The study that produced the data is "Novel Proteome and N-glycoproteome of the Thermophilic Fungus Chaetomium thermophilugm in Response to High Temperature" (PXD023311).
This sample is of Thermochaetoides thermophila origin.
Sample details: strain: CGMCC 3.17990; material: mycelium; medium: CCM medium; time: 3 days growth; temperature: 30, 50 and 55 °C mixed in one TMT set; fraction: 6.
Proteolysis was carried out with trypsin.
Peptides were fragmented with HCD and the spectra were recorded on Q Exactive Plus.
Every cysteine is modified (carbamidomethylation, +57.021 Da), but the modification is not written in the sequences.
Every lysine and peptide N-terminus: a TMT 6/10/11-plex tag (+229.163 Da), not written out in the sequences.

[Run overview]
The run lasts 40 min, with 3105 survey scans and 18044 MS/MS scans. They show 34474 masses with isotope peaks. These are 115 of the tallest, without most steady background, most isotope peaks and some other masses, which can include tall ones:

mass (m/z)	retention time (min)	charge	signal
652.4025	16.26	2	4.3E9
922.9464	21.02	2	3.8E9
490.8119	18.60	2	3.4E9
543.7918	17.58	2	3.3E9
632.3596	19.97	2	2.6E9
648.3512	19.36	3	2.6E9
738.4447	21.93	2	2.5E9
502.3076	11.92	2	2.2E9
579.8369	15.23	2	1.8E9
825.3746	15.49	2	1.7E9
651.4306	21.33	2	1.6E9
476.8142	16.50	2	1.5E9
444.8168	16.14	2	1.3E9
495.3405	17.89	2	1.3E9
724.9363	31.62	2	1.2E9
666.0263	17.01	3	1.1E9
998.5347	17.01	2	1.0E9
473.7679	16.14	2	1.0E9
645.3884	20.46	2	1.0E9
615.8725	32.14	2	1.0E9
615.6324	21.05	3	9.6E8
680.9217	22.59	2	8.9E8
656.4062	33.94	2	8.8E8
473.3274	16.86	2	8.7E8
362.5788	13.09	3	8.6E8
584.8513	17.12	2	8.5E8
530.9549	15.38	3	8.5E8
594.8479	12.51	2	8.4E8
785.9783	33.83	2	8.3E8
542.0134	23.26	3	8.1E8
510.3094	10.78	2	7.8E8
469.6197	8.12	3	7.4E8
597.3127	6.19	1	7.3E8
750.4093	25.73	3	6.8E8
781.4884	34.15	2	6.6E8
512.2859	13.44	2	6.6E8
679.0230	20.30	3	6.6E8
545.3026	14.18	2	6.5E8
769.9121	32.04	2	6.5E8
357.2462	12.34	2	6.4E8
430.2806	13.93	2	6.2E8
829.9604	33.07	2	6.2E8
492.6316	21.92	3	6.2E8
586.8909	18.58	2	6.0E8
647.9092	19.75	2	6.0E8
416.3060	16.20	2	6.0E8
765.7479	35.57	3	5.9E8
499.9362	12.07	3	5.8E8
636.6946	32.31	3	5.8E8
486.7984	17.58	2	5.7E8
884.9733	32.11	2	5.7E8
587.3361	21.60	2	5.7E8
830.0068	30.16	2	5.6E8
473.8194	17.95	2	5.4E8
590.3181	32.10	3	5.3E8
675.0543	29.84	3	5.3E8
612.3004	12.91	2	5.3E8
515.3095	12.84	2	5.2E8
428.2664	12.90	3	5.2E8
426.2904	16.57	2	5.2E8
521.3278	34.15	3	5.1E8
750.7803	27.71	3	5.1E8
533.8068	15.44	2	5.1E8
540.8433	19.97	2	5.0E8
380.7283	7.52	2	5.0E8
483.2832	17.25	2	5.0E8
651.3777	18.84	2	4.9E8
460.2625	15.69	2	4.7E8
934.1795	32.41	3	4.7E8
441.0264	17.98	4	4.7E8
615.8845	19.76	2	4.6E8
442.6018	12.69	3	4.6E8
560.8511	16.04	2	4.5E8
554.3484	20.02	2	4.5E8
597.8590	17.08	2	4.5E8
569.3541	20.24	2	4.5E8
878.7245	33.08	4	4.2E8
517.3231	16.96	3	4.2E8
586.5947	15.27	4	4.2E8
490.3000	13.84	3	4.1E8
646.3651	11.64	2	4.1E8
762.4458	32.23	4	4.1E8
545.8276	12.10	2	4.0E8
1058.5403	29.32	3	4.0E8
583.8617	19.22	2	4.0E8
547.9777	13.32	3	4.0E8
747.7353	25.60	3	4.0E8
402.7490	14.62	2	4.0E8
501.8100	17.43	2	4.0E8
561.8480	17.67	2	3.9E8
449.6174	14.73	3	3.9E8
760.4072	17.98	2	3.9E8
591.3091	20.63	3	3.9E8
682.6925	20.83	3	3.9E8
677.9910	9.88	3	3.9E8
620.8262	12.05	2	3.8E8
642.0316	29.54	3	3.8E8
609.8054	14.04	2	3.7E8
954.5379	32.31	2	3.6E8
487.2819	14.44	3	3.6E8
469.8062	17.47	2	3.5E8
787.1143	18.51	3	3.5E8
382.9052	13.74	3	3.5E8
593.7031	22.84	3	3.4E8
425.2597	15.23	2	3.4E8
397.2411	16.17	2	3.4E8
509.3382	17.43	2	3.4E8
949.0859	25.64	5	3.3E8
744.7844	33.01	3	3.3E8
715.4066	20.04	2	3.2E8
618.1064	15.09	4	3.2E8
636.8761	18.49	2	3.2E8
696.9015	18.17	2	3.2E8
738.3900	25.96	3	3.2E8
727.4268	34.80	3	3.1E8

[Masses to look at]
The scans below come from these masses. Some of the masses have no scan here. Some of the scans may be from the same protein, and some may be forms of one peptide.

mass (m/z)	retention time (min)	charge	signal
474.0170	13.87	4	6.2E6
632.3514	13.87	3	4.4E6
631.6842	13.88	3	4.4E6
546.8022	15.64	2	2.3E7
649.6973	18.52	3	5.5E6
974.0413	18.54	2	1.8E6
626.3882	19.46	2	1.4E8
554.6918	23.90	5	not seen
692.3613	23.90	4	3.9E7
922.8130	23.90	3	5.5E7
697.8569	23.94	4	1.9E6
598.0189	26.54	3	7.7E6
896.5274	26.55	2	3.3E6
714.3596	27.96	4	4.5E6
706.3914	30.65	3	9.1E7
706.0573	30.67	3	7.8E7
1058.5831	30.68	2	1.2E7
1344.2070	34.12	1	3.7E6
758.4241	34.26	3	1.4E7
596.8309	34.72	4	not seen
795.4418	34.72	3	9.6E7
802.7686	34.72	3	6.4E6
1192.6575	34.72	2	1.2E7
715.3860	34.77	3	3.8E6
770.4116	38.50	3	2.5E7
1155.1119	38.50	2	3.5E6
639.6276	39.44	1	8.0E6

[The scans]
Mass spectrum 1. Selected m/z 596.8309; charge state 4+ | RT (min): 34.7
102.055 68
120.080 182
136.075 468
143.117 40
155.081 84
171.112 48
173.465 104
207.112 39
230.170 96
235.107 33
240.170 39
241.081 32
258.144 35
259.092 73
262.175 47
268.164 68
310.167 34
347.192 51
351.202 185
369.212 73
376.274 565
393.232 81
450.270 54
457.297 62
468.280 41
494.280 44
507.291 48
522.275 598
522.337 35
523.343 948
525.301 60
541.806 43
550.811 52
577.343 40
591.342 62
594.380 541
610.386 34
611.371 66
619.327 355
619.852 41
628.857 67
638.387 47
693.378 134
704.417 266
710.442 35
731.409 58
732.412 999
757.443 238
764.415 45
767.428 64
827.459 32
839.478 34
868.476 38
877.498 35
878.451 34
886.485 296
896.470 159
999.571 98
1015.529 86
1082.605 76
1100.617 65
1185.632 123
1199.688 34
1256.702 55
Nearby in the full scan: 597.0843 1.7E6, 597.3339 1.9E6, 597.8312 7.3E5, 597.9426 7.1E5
Peak annotations:
102.055,imm(E)
120.080,imm(F)
136.075,imm(Y)
143.117,internal GL-CO
155.081,internal PG
171.112,internal GL
207.112,internal YA-CO
230.170,intact tag
235.107,internal YA
241.081,internal EE-H2O
258.144,internal TVG
259.092,internal EE
262.175,y2++
268.164,internal LPG
369.212,internal PGLT
376.274,y1+
393.232,b1+
468.280,internal PGLTV
494.280,a2+
522.275,b2+
523.343,y2+
525.301,internal PGLTVG
594.380,y3+
619.327,b3+
693.378,y10++
704.417,a4+
732.412,b4+
757.443,y4+
868.476,b6-H2O+
886.485,b6+
999.571,b7+
1015.529,y6+
1082.605,b8-H2O+
1100.617,b8+
1185.632,y8+
1199.688,b9+
1256.702,b10+
Matches:
  YEPLPGLTVGLEEYAFK: secure

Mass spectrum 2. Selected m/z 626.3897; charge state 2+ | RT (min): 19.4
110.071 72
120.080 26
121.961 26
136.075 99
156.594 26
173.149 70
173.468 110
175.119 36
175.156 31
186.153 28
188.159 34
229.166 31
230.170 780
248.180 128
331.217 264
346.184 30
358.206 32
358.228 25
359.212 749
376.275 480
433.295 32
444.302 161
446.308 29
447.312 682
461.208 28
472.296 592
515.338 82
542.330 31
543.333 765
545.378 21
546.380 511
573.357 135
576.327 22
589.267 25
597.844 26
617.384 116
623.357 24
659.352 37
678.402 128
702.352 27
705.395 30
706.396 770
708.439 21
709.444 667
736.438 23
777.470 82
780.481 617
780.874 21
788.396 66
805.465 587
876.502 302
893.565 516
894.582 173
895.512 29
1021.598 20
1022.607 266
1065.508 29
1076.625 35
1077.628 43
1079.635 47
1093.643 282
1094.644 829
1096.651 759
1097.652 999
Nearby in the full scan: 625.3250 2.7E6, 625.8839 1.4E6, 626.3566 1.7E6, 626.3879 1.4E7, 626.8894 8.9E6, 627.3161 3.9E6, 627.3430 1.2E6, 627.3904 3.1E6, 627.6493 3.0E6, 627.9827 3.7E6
Peak annotations:
136.075,imm(Y)
230.170,intact tag
331.217,a1+
359.212,b1+
376.275,y1+
444.302,a2+
447.312,y2+
472.296,b2+
515.338,a3+
543.333,b3+
546.380,y3+
617.384,precursor-H2O++
678.402,a4+
706.396,b4+
709.444,y4+
777.470,a5+
780.481,y5+
805.465,b5+
876.502,b6+
893.565,y6+
Matches:
  ELAYVAK: secure

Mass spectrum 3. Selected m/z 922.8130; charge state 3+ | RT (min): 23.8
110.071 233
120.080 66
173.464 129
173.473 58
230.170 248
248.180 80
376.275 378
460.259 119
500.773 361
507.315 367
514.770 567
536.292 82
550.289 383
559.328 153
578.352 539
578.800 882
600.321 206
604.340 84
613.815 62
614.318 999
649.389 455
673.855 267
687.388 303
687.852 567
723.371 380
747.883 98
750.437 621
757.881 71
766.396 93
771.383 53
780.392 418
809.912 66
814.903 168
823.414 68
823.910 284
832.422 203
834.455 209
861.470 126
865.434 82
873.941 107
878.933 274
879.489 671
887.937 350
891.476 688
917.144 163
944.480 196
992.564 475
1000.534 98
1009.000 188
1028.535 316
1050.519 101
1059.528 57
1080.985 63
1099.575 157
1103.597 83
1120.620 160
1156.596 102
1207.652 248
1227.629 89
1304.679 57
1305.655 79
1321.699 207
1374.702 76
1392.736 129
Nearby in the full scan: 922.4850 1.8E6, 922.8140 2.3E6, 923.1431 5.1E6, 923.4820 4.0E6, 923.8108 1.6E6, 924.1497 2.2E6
Peak annotations:
110.071,imm(H)
120.080,imm(F)
230.170,intact tag
376.275,y1+
460.259,b2+
507.315,y2+
514.770,b7++
550.289,b8++
559.328,b3+
578.352,y3+
578.800,b9++
614.318,b10++
649.389,y4+
687.388,b4+
687.852,b11++
723.371,b12++
750.437,y5+
771.383,b13-H2O++
780.392,b13++
814.903,b14-H2O++
823.910,b14++
834.455,b5+
861.470,y6-H2O+
878.933,b15-H2O++
887.937,b15++
891.476,b6+
917.144,precursor-NH3+++
944.480,b16++
992.564,y7+
1000.534,a7+
1009.000,b17++
1028.535,b7+
1050.519,b18-H2O++
1059.528,b18++
1099.575,b8+
1103.597,y8-NH3+
1120.620,y8+
1156.596,b9+
1207.652,y9+
1227.629,b10+
1304.679,y10-NH3+
1321.699,y10+
1374.702,b11+
1392.736,y11+
Matches:
  TEVQFGHAGAFANSQLETAAMK: secure

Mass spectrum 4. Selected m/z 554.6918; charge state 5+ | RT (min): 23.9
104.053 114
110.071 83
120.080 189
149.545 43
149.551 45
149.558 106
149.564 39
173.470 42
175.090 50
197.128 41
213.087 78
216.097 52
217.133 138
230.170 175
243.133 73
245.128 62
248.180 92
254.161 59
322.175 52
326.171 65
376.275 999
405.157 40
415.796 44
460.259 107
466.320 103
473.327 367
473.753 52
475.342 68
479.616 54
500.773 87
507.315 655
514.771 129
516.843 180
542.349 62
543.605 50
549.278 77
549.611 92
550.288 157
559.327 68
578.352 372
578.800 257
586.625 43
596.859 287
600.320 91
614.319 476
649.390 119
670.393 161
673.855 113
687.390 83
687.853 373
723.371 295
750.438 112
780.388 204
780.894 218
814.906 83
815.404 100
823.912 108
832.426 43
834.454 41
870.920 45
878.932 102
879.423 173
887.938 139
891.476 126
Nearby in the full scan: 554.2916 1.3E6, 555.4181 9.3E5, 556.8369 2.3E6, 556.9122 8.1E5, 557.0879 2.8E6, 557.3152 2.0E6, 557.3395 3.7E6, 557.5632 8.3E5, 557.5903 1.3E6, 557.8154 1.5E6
Peak annotations:
104.053,imm(M)
110.071,imm(H)
120.080,imm(F)
216.097,internal SQ
230.170,intact tag
243.133,internal LE
254.161,y2++
376.275,y1+
460.259,b2+
507.315,y2+
514.771,b7++
550.288,b8++
559.327,b3+
578.352,y3+
578.800,b9++
614.319,b10++
649.390,y4+
687.390,b4+
687.853,b11++
723.371,b12++
750.438,y5+
780.388,b13++
780.894,b13++ isotope
814.906,b14-H2O++
815.404,b14-H2O++ isotope
823.912,b14++
834.454,b5+
878.932,b15-H2O++
879.423,b15-NH3++
887.938,b15++
891.476,b6+
Matches:
  TEVQFGHAGAFANSQLETAAMK at M+3: secure

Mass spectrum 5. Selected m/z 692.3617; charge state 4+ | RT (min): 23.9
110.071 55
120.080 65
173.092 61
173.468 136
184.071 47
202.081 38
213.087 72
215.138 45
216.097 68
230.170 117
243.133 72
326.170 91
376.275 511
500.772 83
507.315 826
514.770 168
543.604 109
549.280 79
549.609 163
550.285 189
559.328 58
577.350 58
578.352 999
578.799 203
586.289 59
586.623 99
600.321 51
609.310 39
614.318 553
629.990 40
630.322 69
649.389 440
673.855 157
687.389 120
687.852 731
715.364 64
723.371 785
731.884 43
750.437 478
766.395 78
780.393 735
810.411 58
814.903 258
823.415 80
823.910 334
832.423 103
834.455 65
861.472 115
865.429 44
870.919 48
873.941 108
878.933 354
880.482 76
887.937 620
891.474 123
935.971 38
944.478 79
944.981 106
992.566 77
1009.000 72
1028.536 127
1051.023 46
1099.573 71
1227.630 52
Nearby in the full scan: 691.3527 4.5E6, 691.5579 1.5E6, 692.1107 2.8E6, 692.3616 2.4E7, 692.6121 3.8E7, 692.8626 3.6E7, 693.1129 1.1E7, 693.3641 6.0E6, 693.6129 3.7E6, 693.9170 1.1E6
Same neutral mass as scan 3, at another charge and at about the same time. The peaks in common include scan 3's b16++, b17++, y1+, y2+, y3+, y4+, y5+ and y7+.
Peak annotations:
110.071,imm(H)
120.080,imm(F)
173.092,internal TA
184.071,internal NS-H2O
202.081,internal NS
215.138,internal LE-CO
216.097,internal SQ
230.170,intact tag
243.133,internal LE
376.275,y1+
507.315,y2+
514.770,b7++
550.285,b8++
559.328,b3+
578.352,y3+
578.799,b9++
614.318,b10++
649.389,y4+
687.389,b4+
687.852,b11++
723.371,b12++
750.437,y5+
780.393,b13++
814.903,b14-H2O++
823.910,b14++
834.455,b5+
861.472,y6-H2O+
878.933,b15-H2O++
887.937,b15++
891.474,b6+
935.971,b16-NH3++
944.478,b16++
944.981,b16++ isotope
992.566,y7+
1009.000,b17++
1028.536,b7+
1099.573,b8+
1227.630,b10+
Matches:
  TEVQFGHAGAFANSQLETAAMK: secure

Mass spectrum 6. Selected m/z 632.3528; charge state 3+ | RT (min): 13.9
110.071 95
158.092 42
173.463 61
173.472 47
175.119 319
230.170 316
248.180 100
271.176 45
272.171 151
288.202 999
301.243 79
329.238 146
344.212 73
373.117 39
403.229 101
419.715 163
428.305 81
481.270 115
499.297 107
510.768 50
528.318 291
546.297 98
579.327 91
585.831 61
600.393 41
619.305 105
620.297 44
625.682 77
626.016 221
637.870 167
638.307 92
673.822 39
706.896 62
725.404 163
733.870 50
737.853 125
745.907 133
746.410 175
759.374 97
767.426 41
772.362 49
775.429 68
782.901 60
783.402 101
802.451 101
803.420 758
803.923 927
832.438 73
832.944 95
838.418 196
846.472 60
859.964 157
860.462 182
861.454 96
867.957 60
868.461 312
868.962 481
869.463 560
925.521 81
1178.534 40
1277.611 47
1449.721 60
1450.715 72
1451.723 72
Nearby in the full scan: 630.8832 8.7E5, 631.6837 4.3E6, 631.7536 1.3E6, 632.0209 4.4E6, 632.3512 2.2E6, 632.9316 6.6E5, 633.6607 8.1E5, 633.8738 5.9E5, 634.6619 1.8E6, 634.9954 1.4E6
Peak annotations:
110.071,imm(H)
158.092,y1-NH3+
175.119,y1+
230.170,intact tag
344.212,b1+
419.715,b5++
481.270,b2+
499.297,y4+
510.768,b7-H2O++
528.318,y9++
585.831,y10++
625.682,precursor-H2O+++
626.016,precursor-NH3+++
706.896,y12++
725.404,y6-NH3+
746.410,b11++
775.429,y13++
838.418,b5+
859.964,b13++
860.462,b13++ isotope
925.521,y8-NH3+
Matches:
  NHLEDLSISRPVQR at M+2: probable
Likely co-fragmented peptide: VVTASDKDTDDLR (3+), giving y2+ 288.202, y3+ 403.229, b2+ 428.305, b4+ 600.393, y5+ 619.305, b6+ 802.451

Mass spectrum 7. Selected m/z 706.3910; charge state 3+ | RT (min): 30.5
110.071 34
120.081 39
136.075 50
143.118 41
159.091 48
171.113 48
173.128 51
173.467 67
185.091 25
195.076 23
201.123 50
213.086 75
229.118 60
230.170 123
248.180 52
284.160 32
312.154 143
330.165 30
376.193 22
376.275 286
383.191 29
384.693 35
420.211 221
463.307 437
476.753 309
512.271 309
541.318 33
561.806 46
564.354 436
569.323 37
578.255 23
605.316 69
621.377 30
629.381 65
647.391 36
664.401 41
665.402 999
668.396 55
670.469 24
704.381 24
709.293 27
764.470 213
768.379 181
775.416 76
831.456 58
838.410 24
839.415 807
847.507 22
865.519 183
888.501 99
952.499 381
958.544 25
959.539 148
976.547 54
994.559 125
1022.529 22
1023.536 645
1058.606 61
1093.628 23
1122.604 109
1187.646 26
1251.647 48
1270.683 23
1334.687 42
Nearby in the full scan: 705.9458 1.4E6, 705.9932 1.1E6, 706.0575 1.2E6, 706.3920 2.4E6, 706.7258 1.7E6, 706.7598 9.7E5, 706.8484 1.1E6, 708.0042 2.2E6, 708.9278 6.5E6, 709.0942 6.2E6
Peak annotations:
136.075,imm(Y)
143.118,internal AV-CO
171.113,internal AV
173.128,internal TV-CO
201.123,internal TV
229.118,internal LD
230.170,intact tag
312.154,internal VET-H2O
330.165,internal VET
376.275,y1+
463.307,y2+
541.318,b3-CH4SO+
564.354,y3+
605.316,b3+
647.391,y4-H2O+
665.402,y4+
704.381,b4-CH4SO+
764.470,y5+
768.379,b4+
775.416,b5-CH4SO+
839.415,b5+
847.507,y6-H2O+
865.519,y6+
888.501,b6-CH4SO+
952.499,b6+
959.539,b7-CH4SO+
976.547,y7-H2O+
994.559,y7+
1023.536,b7+
1058.606,b8-CH4SO+
1093.628,y8+
1122.604,b8+
1187.646,b9-CH4SO+
1251.647,b9+
1334.687,b10-H2O+
Matches:
  M[Oxidation]LDYALAVETVTTSK at M+1: secure

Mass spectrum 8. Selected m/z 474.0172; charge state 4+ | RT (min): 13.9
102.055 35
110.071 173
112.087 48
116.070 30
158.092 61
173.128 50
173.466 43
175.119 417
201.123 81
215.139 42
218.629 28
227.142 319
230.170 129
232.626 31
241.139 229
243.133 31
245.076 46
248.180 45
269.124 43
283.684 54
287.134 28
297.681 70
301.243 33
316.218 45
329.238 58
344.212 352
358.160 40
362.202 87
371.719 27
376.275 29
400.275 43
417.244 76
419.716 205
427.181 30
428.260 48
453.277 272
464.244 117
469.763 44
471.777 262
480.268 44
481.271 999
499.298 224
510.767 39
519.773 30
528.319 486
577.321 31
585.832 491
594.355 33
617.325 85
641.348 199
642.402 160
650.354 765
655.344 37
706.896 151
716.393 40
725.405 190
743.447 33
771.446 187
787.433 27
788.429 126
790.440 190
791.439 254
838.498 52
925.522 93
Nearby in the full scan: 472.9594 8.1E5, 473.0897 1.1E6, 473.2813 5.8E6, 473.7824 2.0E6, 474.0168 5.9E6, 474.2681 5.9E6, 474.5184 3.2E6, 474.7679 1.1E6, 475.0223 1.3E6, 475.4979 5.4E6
Peak annotations:
102.055,imm(E)
110.071,imm(H)
112.087,imm(R-NH3)
158.092,y1-NH3+
173.128,internal LS-CO
175.119,y1+
201.123,internal LS
215.139,internal LE-CO
230.170,intact tag
232.626,b2-NH3++
241.139,b2++
243.133,internal LE
245.076,internal ED
297.681,b3++
316.218,a1+
344.212,b1+
358.160,internal LED
362.202,b4++
371.719,y6++
419.716,b5++
428.260,y7++
453.277,a2+
464.244,b2-NH3+
469.763,precursor-NH3++++
471.777,y8++
481.271,b2+
499.298,y4+
510.767,b7-H2O++
519.773,b7++
528.319,y9++
585.832,y10++
594.355,b3+
641.348,y11-H2O++
650.354,y11++
706.896,y12++
725.405,y6-NH3+
787.433,b12-NH3++
925.522,y8-NH3+
Matches:
  NHLEDLSISRPVQR: secure

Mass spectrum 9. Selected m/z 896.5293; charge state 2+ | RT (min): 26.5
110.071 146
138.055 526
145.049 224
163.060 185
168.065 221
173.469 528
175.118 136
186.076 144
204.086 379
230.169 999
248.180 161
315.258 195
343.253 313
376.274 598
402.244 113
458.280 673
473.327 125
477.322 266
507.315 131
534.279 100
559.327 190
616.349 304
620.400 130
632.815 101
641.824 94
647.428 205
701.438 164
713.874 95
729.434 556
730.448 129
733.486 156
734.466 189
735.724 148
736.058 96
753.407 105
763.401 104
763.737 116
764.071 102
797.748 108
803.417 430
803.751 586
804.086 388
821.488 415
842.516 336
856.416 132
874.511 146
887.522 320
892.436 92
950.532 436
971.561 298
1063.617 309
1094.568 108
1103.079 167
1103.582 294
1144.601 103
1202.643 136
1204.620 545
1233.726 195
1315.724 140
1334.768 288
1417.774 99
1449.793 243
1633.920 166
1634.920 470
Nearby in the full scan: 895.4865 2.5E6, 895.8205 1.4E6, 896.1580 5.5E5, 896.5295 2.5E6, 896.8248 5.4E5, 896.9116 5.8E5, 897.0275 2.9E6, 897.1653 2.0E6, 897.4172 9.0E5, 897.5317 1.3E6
Peak annotations:
230.169,intact tag
315.258,a1+
343.253,b1+
376.274,y1+
402.244,y6-H2O++
458.280,b2+
477.322,y2+
559.327,b3+
616.349,b4+
647.428,y4+
701.438,a5+
729.434,b5+
734.466,y5+
821.488,y6+
842.516,b6+
887.522,precursor-H2O++
950.532,y7+
971.561,b7+
1063.617,y8+
1202.643,b10+
1233.726,y10+
1315.724,b11+
1334.768,y11+
1449.793,y12+
Matches:
  IDTGLIESSGLTK: secure

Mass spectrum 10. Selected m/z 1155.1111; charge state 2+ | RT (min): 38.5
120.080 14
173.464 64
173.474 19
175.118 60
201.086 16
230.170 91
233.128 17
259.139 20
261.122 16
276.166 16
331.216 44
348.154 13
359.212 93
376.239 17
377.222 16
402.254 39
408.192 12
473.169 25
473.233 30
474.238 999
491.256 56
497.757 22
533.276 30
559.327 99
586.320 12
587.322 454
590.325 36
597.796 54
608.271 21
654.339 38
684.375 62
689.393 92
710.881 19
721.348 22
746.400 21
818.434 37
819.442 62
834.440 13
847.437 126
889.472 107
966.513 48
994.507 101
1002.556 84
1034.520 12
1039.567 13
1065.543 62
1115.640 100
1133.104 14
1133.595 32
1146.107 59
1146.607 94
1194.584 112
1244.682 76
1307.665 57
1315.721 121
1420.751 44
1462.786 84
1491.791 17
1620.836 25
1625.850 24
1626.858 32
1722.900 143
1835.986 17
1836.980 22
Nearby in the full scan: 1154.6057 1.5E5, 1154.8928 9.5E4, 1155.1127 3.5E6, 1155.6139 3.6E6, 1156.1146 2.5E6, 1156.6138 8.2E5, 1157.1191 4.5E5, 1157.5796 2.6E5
Peak annotations:
120.080,imm(F)
175.118,y1+
201.086,internal AE
230.170,intact tag
233.128,internal PY-CO
259.139,y2-NH3+
261.122,internal PY
276.166,y2+
331.216,a1+
348.154,internal FAE
359.212,b1+
408.192,internal PYF
474.238,b2+
491.256,y4+
559.327,a3+
587.322,b3+
590.325,y5+
608.271,internal PYFAE
684.375,b4+
689.393,y6+
818.434,y7+
819.442,a5+
847.437,b5+
889.472,y8+
966.513,a6+
994.507,b6+
1002.556,y9+
1065.543,b7+
1115.640,y10+
1146.107,precursor-H2O++
1146.607,precursor-NH3++
1194.584,b8+
1244.682,y11+
1307.665,b9+
1315.721,y12+
1420.751,b10+
1462.786,y13+
1491.791,b11+
1620.836,b12+
1625.850,y14+
1626.858,y14+ isotope
1722.900,y15+
1835.986,y16+
1836.980,y16+ isotope
Matches:
  EDLPYFAELLAEVVSQTR: secure

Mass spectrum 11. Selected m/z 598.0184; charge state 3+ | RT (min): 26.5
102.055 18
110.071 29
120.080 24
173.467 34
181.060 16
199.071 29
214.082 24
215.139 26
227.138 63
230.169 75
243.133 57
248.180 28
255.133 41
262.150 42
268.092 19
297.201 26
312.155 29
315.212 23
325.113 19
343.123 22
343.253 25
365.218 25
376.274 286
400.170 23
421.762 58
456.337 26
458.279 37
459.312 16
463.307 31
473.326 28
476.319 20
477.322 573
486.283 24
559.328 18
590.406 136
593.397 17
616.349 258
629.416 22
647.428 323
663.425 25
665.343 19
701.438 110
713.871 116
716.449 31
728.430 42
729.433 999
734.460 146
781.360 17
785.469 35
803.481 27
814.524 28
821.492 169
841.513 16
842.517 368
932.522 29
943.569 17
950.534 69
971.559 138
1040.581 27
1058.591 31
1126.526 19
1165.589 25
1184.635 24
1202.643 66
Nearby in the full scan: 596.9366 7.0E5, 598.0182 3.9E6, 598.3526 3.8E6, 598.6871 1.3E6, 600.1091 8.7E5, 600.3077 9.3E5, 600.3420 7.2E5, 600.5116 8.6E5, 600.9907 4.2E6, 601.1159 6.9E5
Same neutral mass as scan 9, at another charge and at about the same time. Shared peaks include that scan's b7+, b10+, y1+, y2+, y4+, y5+, y6+ and y7+.
Peak annotations:
102.055,imm(E)
215.139,internal LT
230.169,intact tag
243.133,internal IE
315.212,y4-H2O++
343.253,b1+
376.274,y1+
458.279,b2+
459.312,y2-H2O+
477.322,y2+
559.328,b3+
590.406,y3+
616.349,b4+
629.416,y4-H2O+
647.428,y4+
701.438,a5+
716.449,y5-H2O+
729.433,b5+
734.460,y5+
803.481,y6-H2O+
814.524,a6+
821.492,y6+
842.517,b6+
932.522,y7-H2O+
943.569,a7+
950.534,y7+
971.559,b7+
1040.581,b8-H2O+
1058.591,b8+
1184.635,b10-H2O+
1202.643,b10+
Matches:
  IDTGLIESSGLTK: secure

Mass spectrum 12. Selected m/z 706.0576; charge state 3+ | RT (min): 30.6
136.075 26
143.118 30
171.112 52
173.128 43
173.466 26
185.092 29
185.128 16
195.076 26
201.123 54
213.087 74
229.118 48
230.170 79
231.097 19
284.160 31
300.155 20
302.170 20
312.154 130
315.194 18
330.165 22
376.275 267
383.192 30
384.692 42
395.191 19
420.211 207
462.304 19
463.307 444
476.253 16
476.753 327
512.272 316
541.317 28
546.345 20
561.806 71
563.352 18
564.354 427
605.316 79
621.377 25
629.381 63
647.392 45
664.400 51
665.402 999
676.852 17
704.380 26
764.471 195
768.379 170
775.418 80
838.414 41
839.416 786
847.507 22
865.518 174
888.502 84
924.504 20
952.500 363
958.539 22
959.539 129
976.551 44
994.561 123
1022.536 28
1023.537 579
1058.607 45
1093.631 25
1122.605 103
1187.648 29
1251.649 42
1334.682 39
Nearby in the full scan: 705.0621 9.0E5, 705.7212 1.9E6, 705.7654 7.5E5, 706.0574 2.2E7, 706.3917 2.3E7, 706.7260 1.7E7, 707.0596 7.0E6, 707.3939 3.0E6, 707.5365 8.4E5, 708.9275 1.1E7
Peak annotations:
136.075,imm(Y)
143.118,internal AV-CO
171.112,internal AV
173.128,internal TV-CO
185.128,internal AL
201.123,internal TV
213.087,internal ET-H2O
229.118,internal LD
230.170,intact tag
231.097,internal ET
284.160,internal TVT-H2O
300.155,internal AVE
302.170,internal TVT
312.154,internal VET-H2O
330.165,internal VET
376.275,y1+
463.307,y2+
541.317,b3-CH4SO+
546.345,y3-H2O+
564.354,y3+
605.316,b3+
647.392,y4-H2O+
665.402,y4+
704.380,b4-CH4SO+
764.471,y5+
768.379,b4+
775.418,b5-CH4SO+
839.416,b5+
847.507,y6-H2O+
865.518,y6+
888.502,b6-CH4SO+
924.504,a6+
952.500,b6+
959.539,b7-CH4SO+
976.551,y7-H2O+
994.561,y7+
1023.537,b7+
1058.607,b8-CH4SO+
1093.631,y8+
1122.605,b8+
1187.648,b9-CH4SO+
1251.649,b9+
1334.682,b10-H2O+
Matches:
  M[Oxidation]LDYALAVETVTTSK: secure

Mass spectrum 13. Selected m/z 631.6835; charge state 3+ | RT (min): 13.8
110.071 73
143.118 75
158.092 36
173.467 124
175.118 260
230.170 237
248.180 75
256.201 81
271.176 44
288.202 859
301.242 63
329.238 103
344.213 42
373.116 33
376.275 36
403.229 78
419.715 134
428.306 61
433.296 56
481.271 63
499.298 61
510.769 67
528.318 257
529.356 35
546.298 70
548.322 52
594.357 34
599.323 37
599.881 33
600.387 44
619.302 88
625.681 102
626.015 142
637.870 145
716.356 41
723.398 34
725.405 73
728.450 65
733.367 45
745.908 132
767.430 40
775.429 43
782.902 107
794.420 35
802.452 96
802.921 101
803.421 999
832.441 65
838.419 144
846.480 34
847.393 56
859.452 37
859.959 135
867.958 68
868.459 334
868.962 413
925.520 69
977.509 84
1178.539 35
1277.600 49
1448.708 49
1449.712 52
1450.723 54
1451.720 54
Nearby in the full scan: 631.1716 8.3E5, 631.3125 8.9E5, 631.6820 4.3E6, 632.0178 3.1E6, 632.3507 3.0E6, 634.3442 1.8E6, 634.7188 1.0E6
Peak annotations:
158.092,y1-NH3+
175.118,y1+
230.170,intact tag
271.176,y2-NH3+
288.202,y2+
301.242,a1+
329.238,b1+
403.229,y3+
428.306,b2+
529.356,b3+
546.298,y7++
600.387,b4+
619.302,y5+
625.681,precursor-H2O+++
626.015,precursor-H2O+++ isotope
637.870,b8++
733.367,y11++
745.908,b10++
782.902,y12++
794.420,b11-H2O++
802.452,b6+
803.421,b11++
859.959,b12++
1448.708,y11-NH3+
1449.712,y11-NH3+ isotope
1450.723,y11-NH3+ 2nd isotope
1451.720,y11-NH3+ 3rd isotope
Matches:
  VVTASDKDTDDLR: probable
Likely co-fragmented peptide: NHLEDLSISRPVQR (3+), giving b2+ 481.271, y4+ 499.298, b3+ 594.357, b4+ 723.398, b5+ 838.419

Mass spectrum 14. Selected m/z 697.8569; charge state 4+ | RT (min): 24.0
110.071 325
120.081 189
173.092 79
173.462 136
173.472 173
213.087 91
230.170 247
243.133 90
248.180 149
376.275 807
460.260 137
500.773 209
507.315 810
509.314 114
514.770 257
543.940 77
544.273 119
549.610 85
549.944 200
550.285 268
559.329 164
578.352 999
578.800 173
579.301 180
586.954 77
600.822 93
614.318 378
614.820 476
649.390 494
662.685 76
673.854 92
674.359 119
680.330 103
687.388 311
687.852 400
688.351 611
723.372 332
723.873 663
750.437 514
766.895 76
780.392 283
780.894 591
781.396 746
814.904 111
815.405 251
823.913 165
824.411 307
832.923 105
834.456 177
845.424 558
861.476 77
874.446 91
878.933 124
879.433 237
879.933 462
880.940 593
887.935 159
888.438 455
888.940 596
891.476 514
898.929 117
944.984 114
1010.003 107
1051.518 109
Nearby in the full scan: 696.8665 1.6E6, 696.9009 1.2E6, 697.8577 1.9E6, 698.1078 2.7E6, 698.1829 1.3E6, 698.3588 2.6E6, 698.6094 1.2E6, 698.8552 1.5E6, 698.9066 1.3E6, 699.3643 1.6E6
Compared with scan 5, the neutral mass is about 21.98 Da heavier. Recurring here: that scan's b13++, b14++, b15++, y1+, y2+, y3+, y4+ and y5+.
Peak annotations:
110.071,imm(H)
120.081,imm(F)
173.092,internal TA
230.170,intact tag
376.275,y1+
460.260,b2+
507.315,y2+
514.770,b7++
550.285,b8++
559.329,b3+
578.352,y3+
578.800,b9++
579.301,b9++ isotope
614.318,b10++
614.820,b10++ isotope
649.390,y4+
687.388,b4+
687.852,b11++
688.351,b11++ isotope
723.372,b12++
750.437,y5+
780.392,b13++
781.396,y12++
814.904,b14-H2O++
823.913,b14++
824.411,b14++ isotope
834.456,b5+
845.424,y14++
874.446,b6-NH3+
878.933,b15-H2O++
879.433,b15-H2O++ isotope
879.933,b15-H2O++ 2nd isotope
880.940,y15++
887.935,b15++
891.476,b6+
1051.518,y18++
Matches:
  TEVQFGHAGAFANSQLETAAMK with a sodium ion in place of a proton (+21.982 Da) (unlocalised): probable

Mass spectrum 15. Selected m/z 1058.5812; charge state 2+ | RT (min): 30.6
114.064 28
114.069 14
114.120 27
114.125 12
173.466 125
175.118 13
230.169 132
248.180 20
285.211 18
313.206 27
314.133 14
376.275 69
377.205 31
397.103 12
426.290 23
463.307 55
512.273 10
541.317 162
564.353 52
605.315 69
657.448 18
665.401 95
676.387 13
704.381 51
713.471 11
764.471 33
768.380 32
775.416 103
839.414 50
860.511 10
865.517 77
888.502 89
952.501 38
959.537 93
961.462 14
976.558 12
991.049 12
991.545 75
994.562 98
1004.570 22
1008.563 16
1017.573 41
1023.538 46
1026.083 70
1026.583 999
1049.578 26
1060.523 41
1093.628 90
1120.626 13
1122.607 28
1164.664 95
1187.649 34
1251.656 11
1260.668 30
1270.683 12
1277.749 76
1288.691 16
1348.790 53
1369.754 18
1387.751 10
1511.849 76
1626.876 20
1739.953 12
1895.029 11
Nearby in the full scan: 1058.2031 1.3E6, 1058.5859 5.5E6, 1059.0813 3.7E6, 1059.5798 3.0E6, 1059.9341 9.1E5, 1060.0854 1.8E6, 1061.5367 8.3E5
The same neutral mass as scan 12, in a different charge state and at about the same time. The peaks in common include scan 12's y1+, y2+, y3+, y4+, y5+, y6+, y7+ and y8+.
Peak annotations:
230.169,intact tag
376.275,y1+
377.205,b1+
426.290,b2-CH4SO+
463.307,y2+
541.317,b3-CH4SO+
564.353,y3+
605.315,b3+
665.401,y4+
704.381,b4-CH4SO+
764.471,y5+
768.380,b4+
775.416,b5-CH4SO+
839.414,b5+
865.517,y6+
888.502,b6-CH4SO+
952.501,b6+
959.537,b7-CH4SO+
976.558,y7-H2O+
994.562,y7+
1023.538,b7+
1026.583,precursor-CH4SO++
1049.578,precursor-H2O++
1093.628,y8+
1122.607,b8+
1164.664,y9+
1187.649,b9-CH4SO+
1251.656,b9+
1277.749,y10+
1288.691,b10-CH4SO+
1348.790,y11+
1511.849,y12+
1626.876,y13+
1739.953,y14+
Matches:
  M[Oxidation]LDYALAVETVTTSK: secure

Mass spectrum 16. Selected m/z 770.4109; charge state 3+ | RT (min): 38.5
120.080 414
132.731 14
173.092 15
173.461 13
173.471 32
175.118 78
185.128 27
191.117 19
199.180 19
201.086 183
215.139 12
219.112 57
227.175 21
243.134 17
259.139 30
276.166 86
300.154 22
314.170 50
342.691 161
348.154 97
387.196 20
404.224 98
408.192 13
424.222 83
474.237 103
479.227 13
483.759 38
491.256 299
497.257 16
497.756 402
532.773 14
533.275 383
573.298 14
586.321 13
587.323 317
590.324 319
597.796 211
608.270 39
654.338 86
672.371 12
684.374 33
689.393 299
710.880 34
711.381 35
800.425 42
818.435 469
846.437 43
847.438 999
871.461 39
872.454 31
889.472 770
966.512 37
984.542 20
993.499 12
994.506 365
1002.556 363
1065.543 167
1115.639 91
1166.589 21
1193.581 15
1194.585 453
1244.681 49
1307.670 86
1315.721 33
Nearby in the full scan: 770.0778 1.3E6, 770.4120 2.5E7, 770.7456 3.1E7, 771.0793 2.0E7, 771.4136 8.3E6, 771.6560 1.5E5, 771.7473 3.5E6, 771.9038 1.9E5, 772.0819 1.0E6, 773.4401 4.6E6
Same neutral mass as scan 10, at another charge and at about the same time. Recurring here: that scan's y5+, y6+, y7+, y8+, y9+, y10+, y11+ and y12+.
Peak annotations:
120.080,imm(F)
173.092,internal AE-CO
175.118,y1+
185.128,internal LA
191.117,internal FA-CO
199.180,internal LL-CO
201.086,internal AE
215.139,internal EL-CO
219.112,internal FA
227.175,internal LL
243.134,internal EL
259.139,y2-NH3+
276.166,y2+
300.154,internal AEV
314.170,internal AEL
348.154,internal FAE
387.196,y3-NH3+
404.224,y3+
408.192,internal PYF
474.237,b2+
479.227,internal PYFA
491.256,y4+
573.298,y5-NH3+
587.323,b3+
590.324,y5+
608.270,internal PYFAE
672.371,y6-NH3+
684.374,b4+
689.393,y6+
800.425,y7-H2O+
818.435,y7+
847.438,b5+
871.461,y8-H2O+
889.472,y8+
966.512,a6+
984.542,y9-H2O+
994.506,b6+
1002.556,y9+
1065.543,b7+
1115.639,y10+
1166.589,a8+
1194.585,b8+
1244.681,y11+
1307.670,b9+
1315.721,y12+
Matches:
  EDLPYFAELLAEVVSQTR: secure

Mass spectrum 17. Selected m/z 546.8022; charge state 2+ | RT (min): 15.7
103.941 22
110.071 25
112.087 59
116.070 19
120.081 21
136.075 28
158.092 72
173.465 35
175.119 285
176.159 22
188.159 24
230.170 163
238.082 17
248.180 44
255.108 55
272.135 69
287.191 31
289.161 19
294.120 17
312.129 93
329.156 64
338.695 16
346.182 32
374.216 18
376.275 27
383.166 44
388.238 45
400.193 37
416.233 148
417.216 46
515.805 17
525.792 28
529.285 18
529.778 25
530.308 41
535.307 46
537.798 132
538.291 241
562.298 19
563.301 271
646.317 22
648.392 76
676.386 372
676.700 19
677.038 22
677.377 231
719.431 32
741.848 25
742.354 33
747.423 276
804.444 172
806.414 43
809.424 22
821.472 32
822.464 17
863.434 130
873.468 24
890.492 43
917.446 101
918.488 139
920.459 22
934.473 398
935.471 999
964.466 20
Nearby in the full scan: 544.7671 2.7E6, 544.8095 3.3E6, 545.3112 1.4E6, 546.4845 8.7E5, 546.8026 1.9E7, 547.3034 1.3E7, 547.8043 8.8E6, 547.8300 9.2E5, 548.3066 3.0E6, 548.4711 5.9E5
Peak annotations:
112.087,imm(R-NH3)
120.081,imm(F)
158.092,y1-NH3+
175.119,y1+
230.170,intact tag
272.135,y2-NH3+
287.191,b1+
289.161,y2+
329.156,y3-NH3+
346.182,y3+
388.238,a2+
400.193,y4-NH3+
416.233,b2+
417.216,y4+
530.308,y5+
535.307,a3+
537.798,precursor-H2O++
538.291,precursor-NH3++
563.301,b3+
648.392,a4+
676.386,b4+
677.377,y6+
719.431,a5+
747.423,b5+
804.444,b6+
806.414,y7+
890.492,a7+
918.488,b7+
Matches:
  GEFLAGNR: secure

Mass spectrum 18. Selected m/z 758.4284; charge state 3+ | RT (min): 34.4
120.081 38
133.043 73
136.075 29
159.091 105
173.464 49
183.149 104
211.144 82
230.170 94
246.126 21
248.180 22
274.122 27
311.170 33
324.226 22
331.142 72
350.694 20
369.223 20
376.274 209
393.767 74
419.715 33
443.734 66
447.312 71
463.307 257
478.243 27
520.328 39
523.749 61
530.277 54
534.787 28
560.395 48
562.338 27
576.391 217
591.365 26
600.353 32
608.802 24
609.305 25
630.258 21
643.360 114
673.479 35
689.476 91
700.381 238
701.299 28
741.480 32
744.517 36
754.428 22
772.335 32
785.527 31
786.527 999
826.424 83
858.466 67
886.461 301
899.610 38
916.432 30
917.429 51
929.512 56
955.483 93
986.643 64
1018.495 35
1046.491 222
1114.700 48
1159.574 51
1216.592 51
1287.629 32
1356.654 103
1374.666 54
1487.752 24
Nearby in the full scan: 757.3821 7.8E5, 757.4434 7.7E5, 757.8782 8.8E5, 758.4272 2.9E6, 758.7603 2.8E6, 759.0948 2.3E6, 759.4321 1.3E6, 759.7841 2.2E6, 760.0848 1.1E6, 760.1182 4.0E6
Peak annotations:
133.043,imm(C(cam))
159.091,imm(W)
183.149,internal LP-CO
211.144,internal LP
230.170,intact tag
246.126,internal CL-CO
274.122,internal CL
324.226,internal LPL
331.142,internal CLG
376.274,y1+
393.767,y5++
463.307,y2+
530.277,b3+
576.391,y3+
643.360,b4+
689.476,y4+
700.381,b5+
786.527,y5+
858.466,a6+
886.461,b6+
899.610,y6+
986.643,y7+
1018.495,a7+
1046.491,b7+
1114.700,y9+
1159.574,b8+
1216.592,b9+
1287.629,b10+
1356.654,b11-H2O+
1374.666,b11+
1487.752,b12+
Matches:
  GNELGWCLGASLPLLSK: secure
Likely co-fragmented peptide: LEITENPPTPEQLQTILEYAGSK (4+), giving y3+ 520.328, y4+ 591.365, y5+ 754.428, b6+ 929.512

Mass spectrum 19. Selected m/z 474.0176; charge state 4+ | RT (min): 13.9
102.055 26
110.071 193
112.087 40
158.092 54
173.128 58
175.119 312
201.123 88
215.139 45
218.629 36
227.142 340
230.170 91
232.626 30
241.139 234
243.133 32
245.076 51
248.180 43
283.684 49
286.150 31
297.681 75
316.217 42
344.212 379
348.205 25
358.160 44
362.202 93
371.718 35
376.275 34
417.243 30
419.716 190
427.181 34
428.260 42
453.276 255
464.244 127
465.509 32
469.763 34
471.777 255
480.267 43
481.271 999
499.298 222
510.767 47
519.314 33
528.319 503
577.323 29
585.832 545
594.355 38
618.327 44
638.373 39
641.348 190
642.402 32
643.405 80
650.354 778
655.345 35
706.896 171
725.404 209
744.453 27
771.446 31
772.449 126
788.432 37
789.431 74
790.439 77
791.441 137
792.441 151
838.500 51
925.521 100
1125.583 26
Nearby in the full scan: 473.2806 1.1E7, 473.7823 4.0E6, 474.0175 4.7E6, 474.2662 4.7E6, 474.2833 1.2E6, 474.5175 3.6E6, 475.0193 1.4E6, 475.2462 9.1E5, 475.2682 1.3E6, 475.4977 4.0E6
The same precursor as scan 8 and at about the same time. The peaks in common include scan 8's y4+, y6++, y7++, y8++, y9++, y10++, y11++ and y12++.
Peak annotations:
102.055,imm(E)
110.071,imm(H)
112.087,imm(R-NH3)
158.092,y1-NH3+
173.128,internal LS-CO
175.119,y1+
201.123,internal LS
215.139,internal LE-CO
230.170,intact tag
232.626,b2-NH3++
241.139,b2++
243.133,internal LE
245.076,internal ED
286.150,y2-NH3+
297.681,b3++
316.217,a1+
344.212,b1+
358.160,internal LED
362.202,b4++
371.718,y6++
419.716,b5++
428.260,y7++
453.276,a2+
464.244,b2-NH3+
469.763,precursor-NH3++++
471.777,y8++
481.271,b2+
499.298,y4+
510.767,b7-H2O++
519.314,y9-H2O++
528.319,y9++
577.323,b3-NH3+
585.832,y10++
594.355,b3+
638.373,y5-NH3+
641.348,y11-H2O++
650.354,y11++
706.896,y12++
725.404,y6-NH3+
925.521,y8-NH3+
Matches:
  NHLEDLSISRPVQR: secure

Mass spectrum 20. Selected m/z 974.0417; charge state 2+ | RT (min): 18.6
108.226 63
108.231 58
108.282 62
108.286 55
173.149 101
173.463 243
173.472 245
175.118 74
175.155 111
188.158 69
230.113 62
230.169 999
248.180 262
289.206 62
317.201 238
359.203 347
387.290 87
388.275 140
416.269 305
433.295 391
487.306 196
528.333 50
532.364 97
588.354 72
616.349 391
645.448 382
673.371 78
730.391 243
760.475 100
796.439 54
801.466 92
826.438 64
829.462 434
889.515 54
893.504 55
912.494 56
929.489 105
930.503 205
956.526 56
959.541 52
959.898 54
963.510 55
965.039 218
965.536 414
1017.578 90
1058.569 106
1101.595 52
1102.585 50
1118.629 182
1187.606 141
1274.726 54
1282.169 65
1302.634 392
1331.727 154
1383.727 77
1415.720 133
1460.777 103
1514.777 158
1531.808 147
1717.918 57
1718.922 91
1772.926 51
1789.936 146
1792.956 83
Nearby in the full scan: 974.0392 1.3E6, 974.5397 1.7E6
Peak annotations: -
Matches: unknown

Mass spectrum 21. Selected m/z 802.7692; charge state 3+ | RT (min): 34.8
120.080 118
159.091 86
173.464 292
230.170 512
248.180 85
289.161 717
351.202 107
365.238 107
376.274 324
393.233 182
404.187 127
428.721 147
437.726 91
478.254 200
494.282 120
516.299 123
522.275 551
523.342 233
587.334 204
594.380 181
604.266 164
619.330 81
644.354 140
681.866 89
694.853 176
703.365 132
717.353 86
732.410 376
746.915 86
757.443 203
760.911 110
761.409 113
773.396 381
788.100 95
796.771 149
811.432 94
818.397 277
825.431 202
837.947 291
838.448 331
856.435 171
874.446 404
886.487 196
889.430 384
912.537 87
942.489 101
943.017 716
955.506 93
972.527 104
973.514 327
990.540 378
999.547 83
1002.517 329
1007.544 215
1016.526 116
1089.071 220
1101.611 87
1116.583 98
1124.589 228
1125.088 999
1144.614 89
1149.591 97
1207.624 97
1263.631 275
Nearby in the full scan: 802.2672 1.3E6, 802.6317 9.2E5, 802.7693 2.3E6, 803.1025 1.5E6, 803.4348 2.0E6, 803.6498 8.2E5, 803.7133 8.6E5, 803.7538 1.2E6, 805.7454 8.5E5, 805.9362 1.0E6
Compared with scan 1, the neutral mass is about 21.99 Da heavier. The peaks in common include that scan's b2+, b3+, b4+, b6+, y1+, y2+, y3+ and y4+. Shifted by that mass: scan 1's y8+ to 1207.624.
Peak annotations:
120.080,imm(F)
230.170,intact tag
365.238,a1+
376.274,y1+
393.233,b1+
494.282,a2+
522.275,b2+
523.342,y2+
594.380,y3+
619.330,b3+
732.410,b4+
757.443,y4+
760.911,y11++
761.409,y11++ isotope
796.771,precursor-H2O+++
837.947,y13++
838.448,y13++ isotope
886.487,b6+
943.017,y15++
1007.544,y16++
1207.624,y8+
Matches:
  YEPLPGLTVGLEEYAFK, carrying a sodium ion in place of a proton (+21.982 Da) at an undetermined site: probable

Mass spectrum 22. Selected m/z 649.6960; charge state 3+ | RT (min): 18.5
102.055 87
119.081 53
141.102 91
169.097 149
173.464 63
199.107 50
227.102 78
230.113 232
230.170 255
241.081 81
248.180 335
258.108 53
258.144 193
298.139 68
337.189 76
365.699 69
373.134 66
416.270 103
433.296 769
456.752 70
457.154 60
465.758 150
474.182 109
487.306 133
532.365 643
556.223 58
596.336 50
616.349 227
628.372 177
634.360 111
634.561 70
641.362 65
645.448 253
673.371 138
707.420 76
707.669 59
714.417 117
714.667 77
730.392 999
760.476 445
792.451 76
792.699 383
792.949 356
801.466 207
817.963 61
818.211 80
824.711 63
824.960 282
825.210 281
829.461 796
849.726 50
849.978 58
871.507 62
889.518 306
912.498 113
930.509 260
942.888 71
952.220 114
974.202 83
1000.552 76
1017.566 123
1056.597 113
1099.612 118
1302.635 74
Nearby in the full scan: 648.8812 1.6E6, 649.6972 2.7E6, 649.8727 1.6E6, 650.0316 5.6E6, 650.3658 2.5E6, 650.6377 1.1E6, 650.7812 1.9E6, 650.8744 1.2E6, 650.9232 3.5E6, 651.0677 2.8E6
Peak annotations: -
Matches: not identified

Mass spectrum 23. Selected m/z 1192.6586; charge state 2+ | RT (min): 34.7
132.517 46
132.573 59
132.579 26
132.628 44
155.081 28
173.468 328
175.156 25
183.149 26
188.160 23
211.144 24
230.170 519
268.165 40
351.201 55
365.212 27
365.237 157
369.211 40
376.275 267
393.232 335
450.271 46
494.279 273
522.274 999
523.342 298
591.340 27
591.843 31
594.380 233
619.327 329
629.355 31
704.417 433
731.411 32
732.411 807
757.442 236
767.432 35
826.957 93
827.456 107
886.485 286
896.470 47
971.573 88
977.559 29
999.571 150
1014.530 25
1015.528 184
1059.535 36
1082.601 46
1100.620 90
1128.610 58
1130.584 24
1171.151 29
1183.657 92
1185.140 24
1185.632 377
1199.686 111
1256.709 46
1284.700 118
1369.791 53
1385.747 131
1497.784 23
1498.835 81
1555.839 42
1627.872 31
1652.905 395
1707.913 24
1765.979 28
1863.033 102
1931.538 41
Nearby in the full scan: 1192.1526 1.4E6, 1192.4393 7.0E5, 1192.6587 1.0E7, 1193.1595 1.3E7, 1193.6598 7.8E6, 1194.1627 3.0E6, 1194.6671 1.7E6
Same neutral mass as scan 1, at another charge and at about the same time. Recurring here: that scan's b9+, b10+, y1+, y2+, y3+, y4+, y6+ and y8+.
Peak annotations:
155.081,internal PG
183.149,internal PL-CO
211.144,internal PL
230.170,intact tag
268.165,internal LPG
365.237,a1+
369.211,internal PGLT
376.275,y1+
393.232,b1+
494.279,a2+
522.274,b2+
523.342,y2+
594.380,y3+
619.327,b3+
704.417,a4+
732.411,b4+
757.442,y4+
826.957,y13++
827.456,y13++ isotope
886.485,b6+
971.573,a7+
999.571,b7+
1015.528,y6+
1082.601,b8-H2O+
1100.620,b8+
1128.610,y7+
1183.657,precursor-H2O++
1185.632,y8+
1199.686,b9+
1256.709,b10+
1284.700,y9+
1369.791,b11+
1385.747,y10+
1498.835,b12+
1555.839,y12+
1627.872,b13+
1652.905,y13+
1765.979,y14+
1863.033,y15+
Matches:
  YEPLPGLTVGLEEYAFK: secure

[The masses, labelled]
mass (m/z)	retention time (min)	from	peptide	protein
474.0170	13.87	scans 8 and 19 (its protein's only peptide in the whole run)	NHLEDLSISRPVQR	Probable methionine--tRNA ligase, mitochondrial (G0SFC0) (rests on one peptide)
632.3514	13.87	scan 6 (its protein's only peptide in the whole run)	NHLEDLSISRPVQR at M+2	Probable methionine--tRNA ligase, mitochondrial (G0SFC0) (rests on one peptide)
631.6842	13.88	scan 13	VVTASDKDTDDLR	-
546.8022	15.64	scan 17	GEFLAGNR	Urea transport protein (G0S112)
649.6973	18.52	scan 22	unlabelled	-
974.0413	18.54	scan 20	unlabelled	-
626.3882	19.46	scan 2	ELAYVAK	ATP citrate synthase (G0S246)
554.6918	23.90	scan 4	TEVQFGHAGAFANSQLETAAMK at M+3	ATP citrate synthase (G0S246)
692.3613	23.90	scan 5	TEVQFGHAGAFANSQLETAAMK	ATP citrate synthase (G0S246)
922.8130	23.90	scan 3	TEVQFGHAGAFANSQLETAAMK	ATP citrate synthase (G0S246)
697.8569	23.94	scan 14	TEVQFGHAGAFANSQLETAAMK + a sodium ion in place of a proton (+21.982 Da) (site open)	ATP citrate synthase (G0S246)
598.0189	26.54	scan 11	IDTGLIESSGLTK	Urea transport protein (G0S112)
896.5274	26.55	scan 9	IDTGLIESSGLTK	Urea transport protein (G0S112)
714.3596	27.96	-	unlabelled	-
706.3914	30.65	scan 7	M[Oxidation]LDYALAVETVTTSK at M+1	ATP citrate synthase (G0S246)
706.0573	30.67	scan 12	M[Oxidation]LDYALAVETVTTSK	ATP citrate synthase (G0S246)
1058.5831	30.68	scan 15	M[Oxidation]LDYALAVETVTTSK	ATP citrate synthase (G0S246)
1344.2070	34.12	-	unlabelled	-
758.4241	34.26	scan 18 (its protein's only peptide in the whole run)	GNELGWCLGASLPLLSK	guanosine-diphosphatase (G0SGE3) (rests on one peptide)
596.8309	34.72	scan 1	YEPLPGLTVGLEEYAFK	Cytochrome b-c1 complex subunit 2, mitochondrial (G0RYM7)
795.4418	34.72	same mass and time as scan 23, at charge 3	YEPLPGLTVGLEEYAFK	Cytochrome b-c1 complex subunit 2, mitochondrial (G0RYM7)
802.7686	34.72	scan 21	YEPLPGLTVGLEEYAFK plus a sodium ion in place of a proton (+21.982 Da), site not determined	Cytochrome b-c1 complex subunit 2, mitochondrial (G0RYM7)
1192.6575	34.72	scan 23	YEPLPGLTVGLEEYAFK	Cytochrome b-c1 complex subunit 2, mitochondrial (G0RYM7)
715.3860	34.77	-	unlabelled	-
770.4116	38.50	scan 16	EDLPYFAELLAEVVSQTR	Cytochrome b-c1 complex subunit 2, mitochondrial (G0RYM7)
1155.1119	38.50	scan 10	EDLPYFAELLAEVVSQTR	Cytochrome b-c1 complex subunit 2, mitochondrial (G0RYM7)
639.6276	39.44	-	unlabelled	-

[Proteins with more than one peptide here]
- Scans 1, 10, 16, 21 and 23: 2 peptides of Cytochrome b-c1 complex subunit 2, mitochondrial (CTHT_0007240, G0RYM7, Chaetomium thermophilum). These scans cover residues 72-88 and 127-144 of its 553 residues.
- Scans 2, 3, 4, 5, 7, 12, 14 and 15: 3 peptides of ATP citrate synthase (CTHT_0015950, G0S246, Chaetomium thermophilum). These scans cover residues 153-159, 299-320 and 548-562 of its 659 residues.
- Scans 9, 11 and 17: 2 peptides of Urea transport protein (CTHT_0011960, G0S112, Chaetomium thermophilum). These scans cover residues 37-44 and 240-252 of its 557 residues.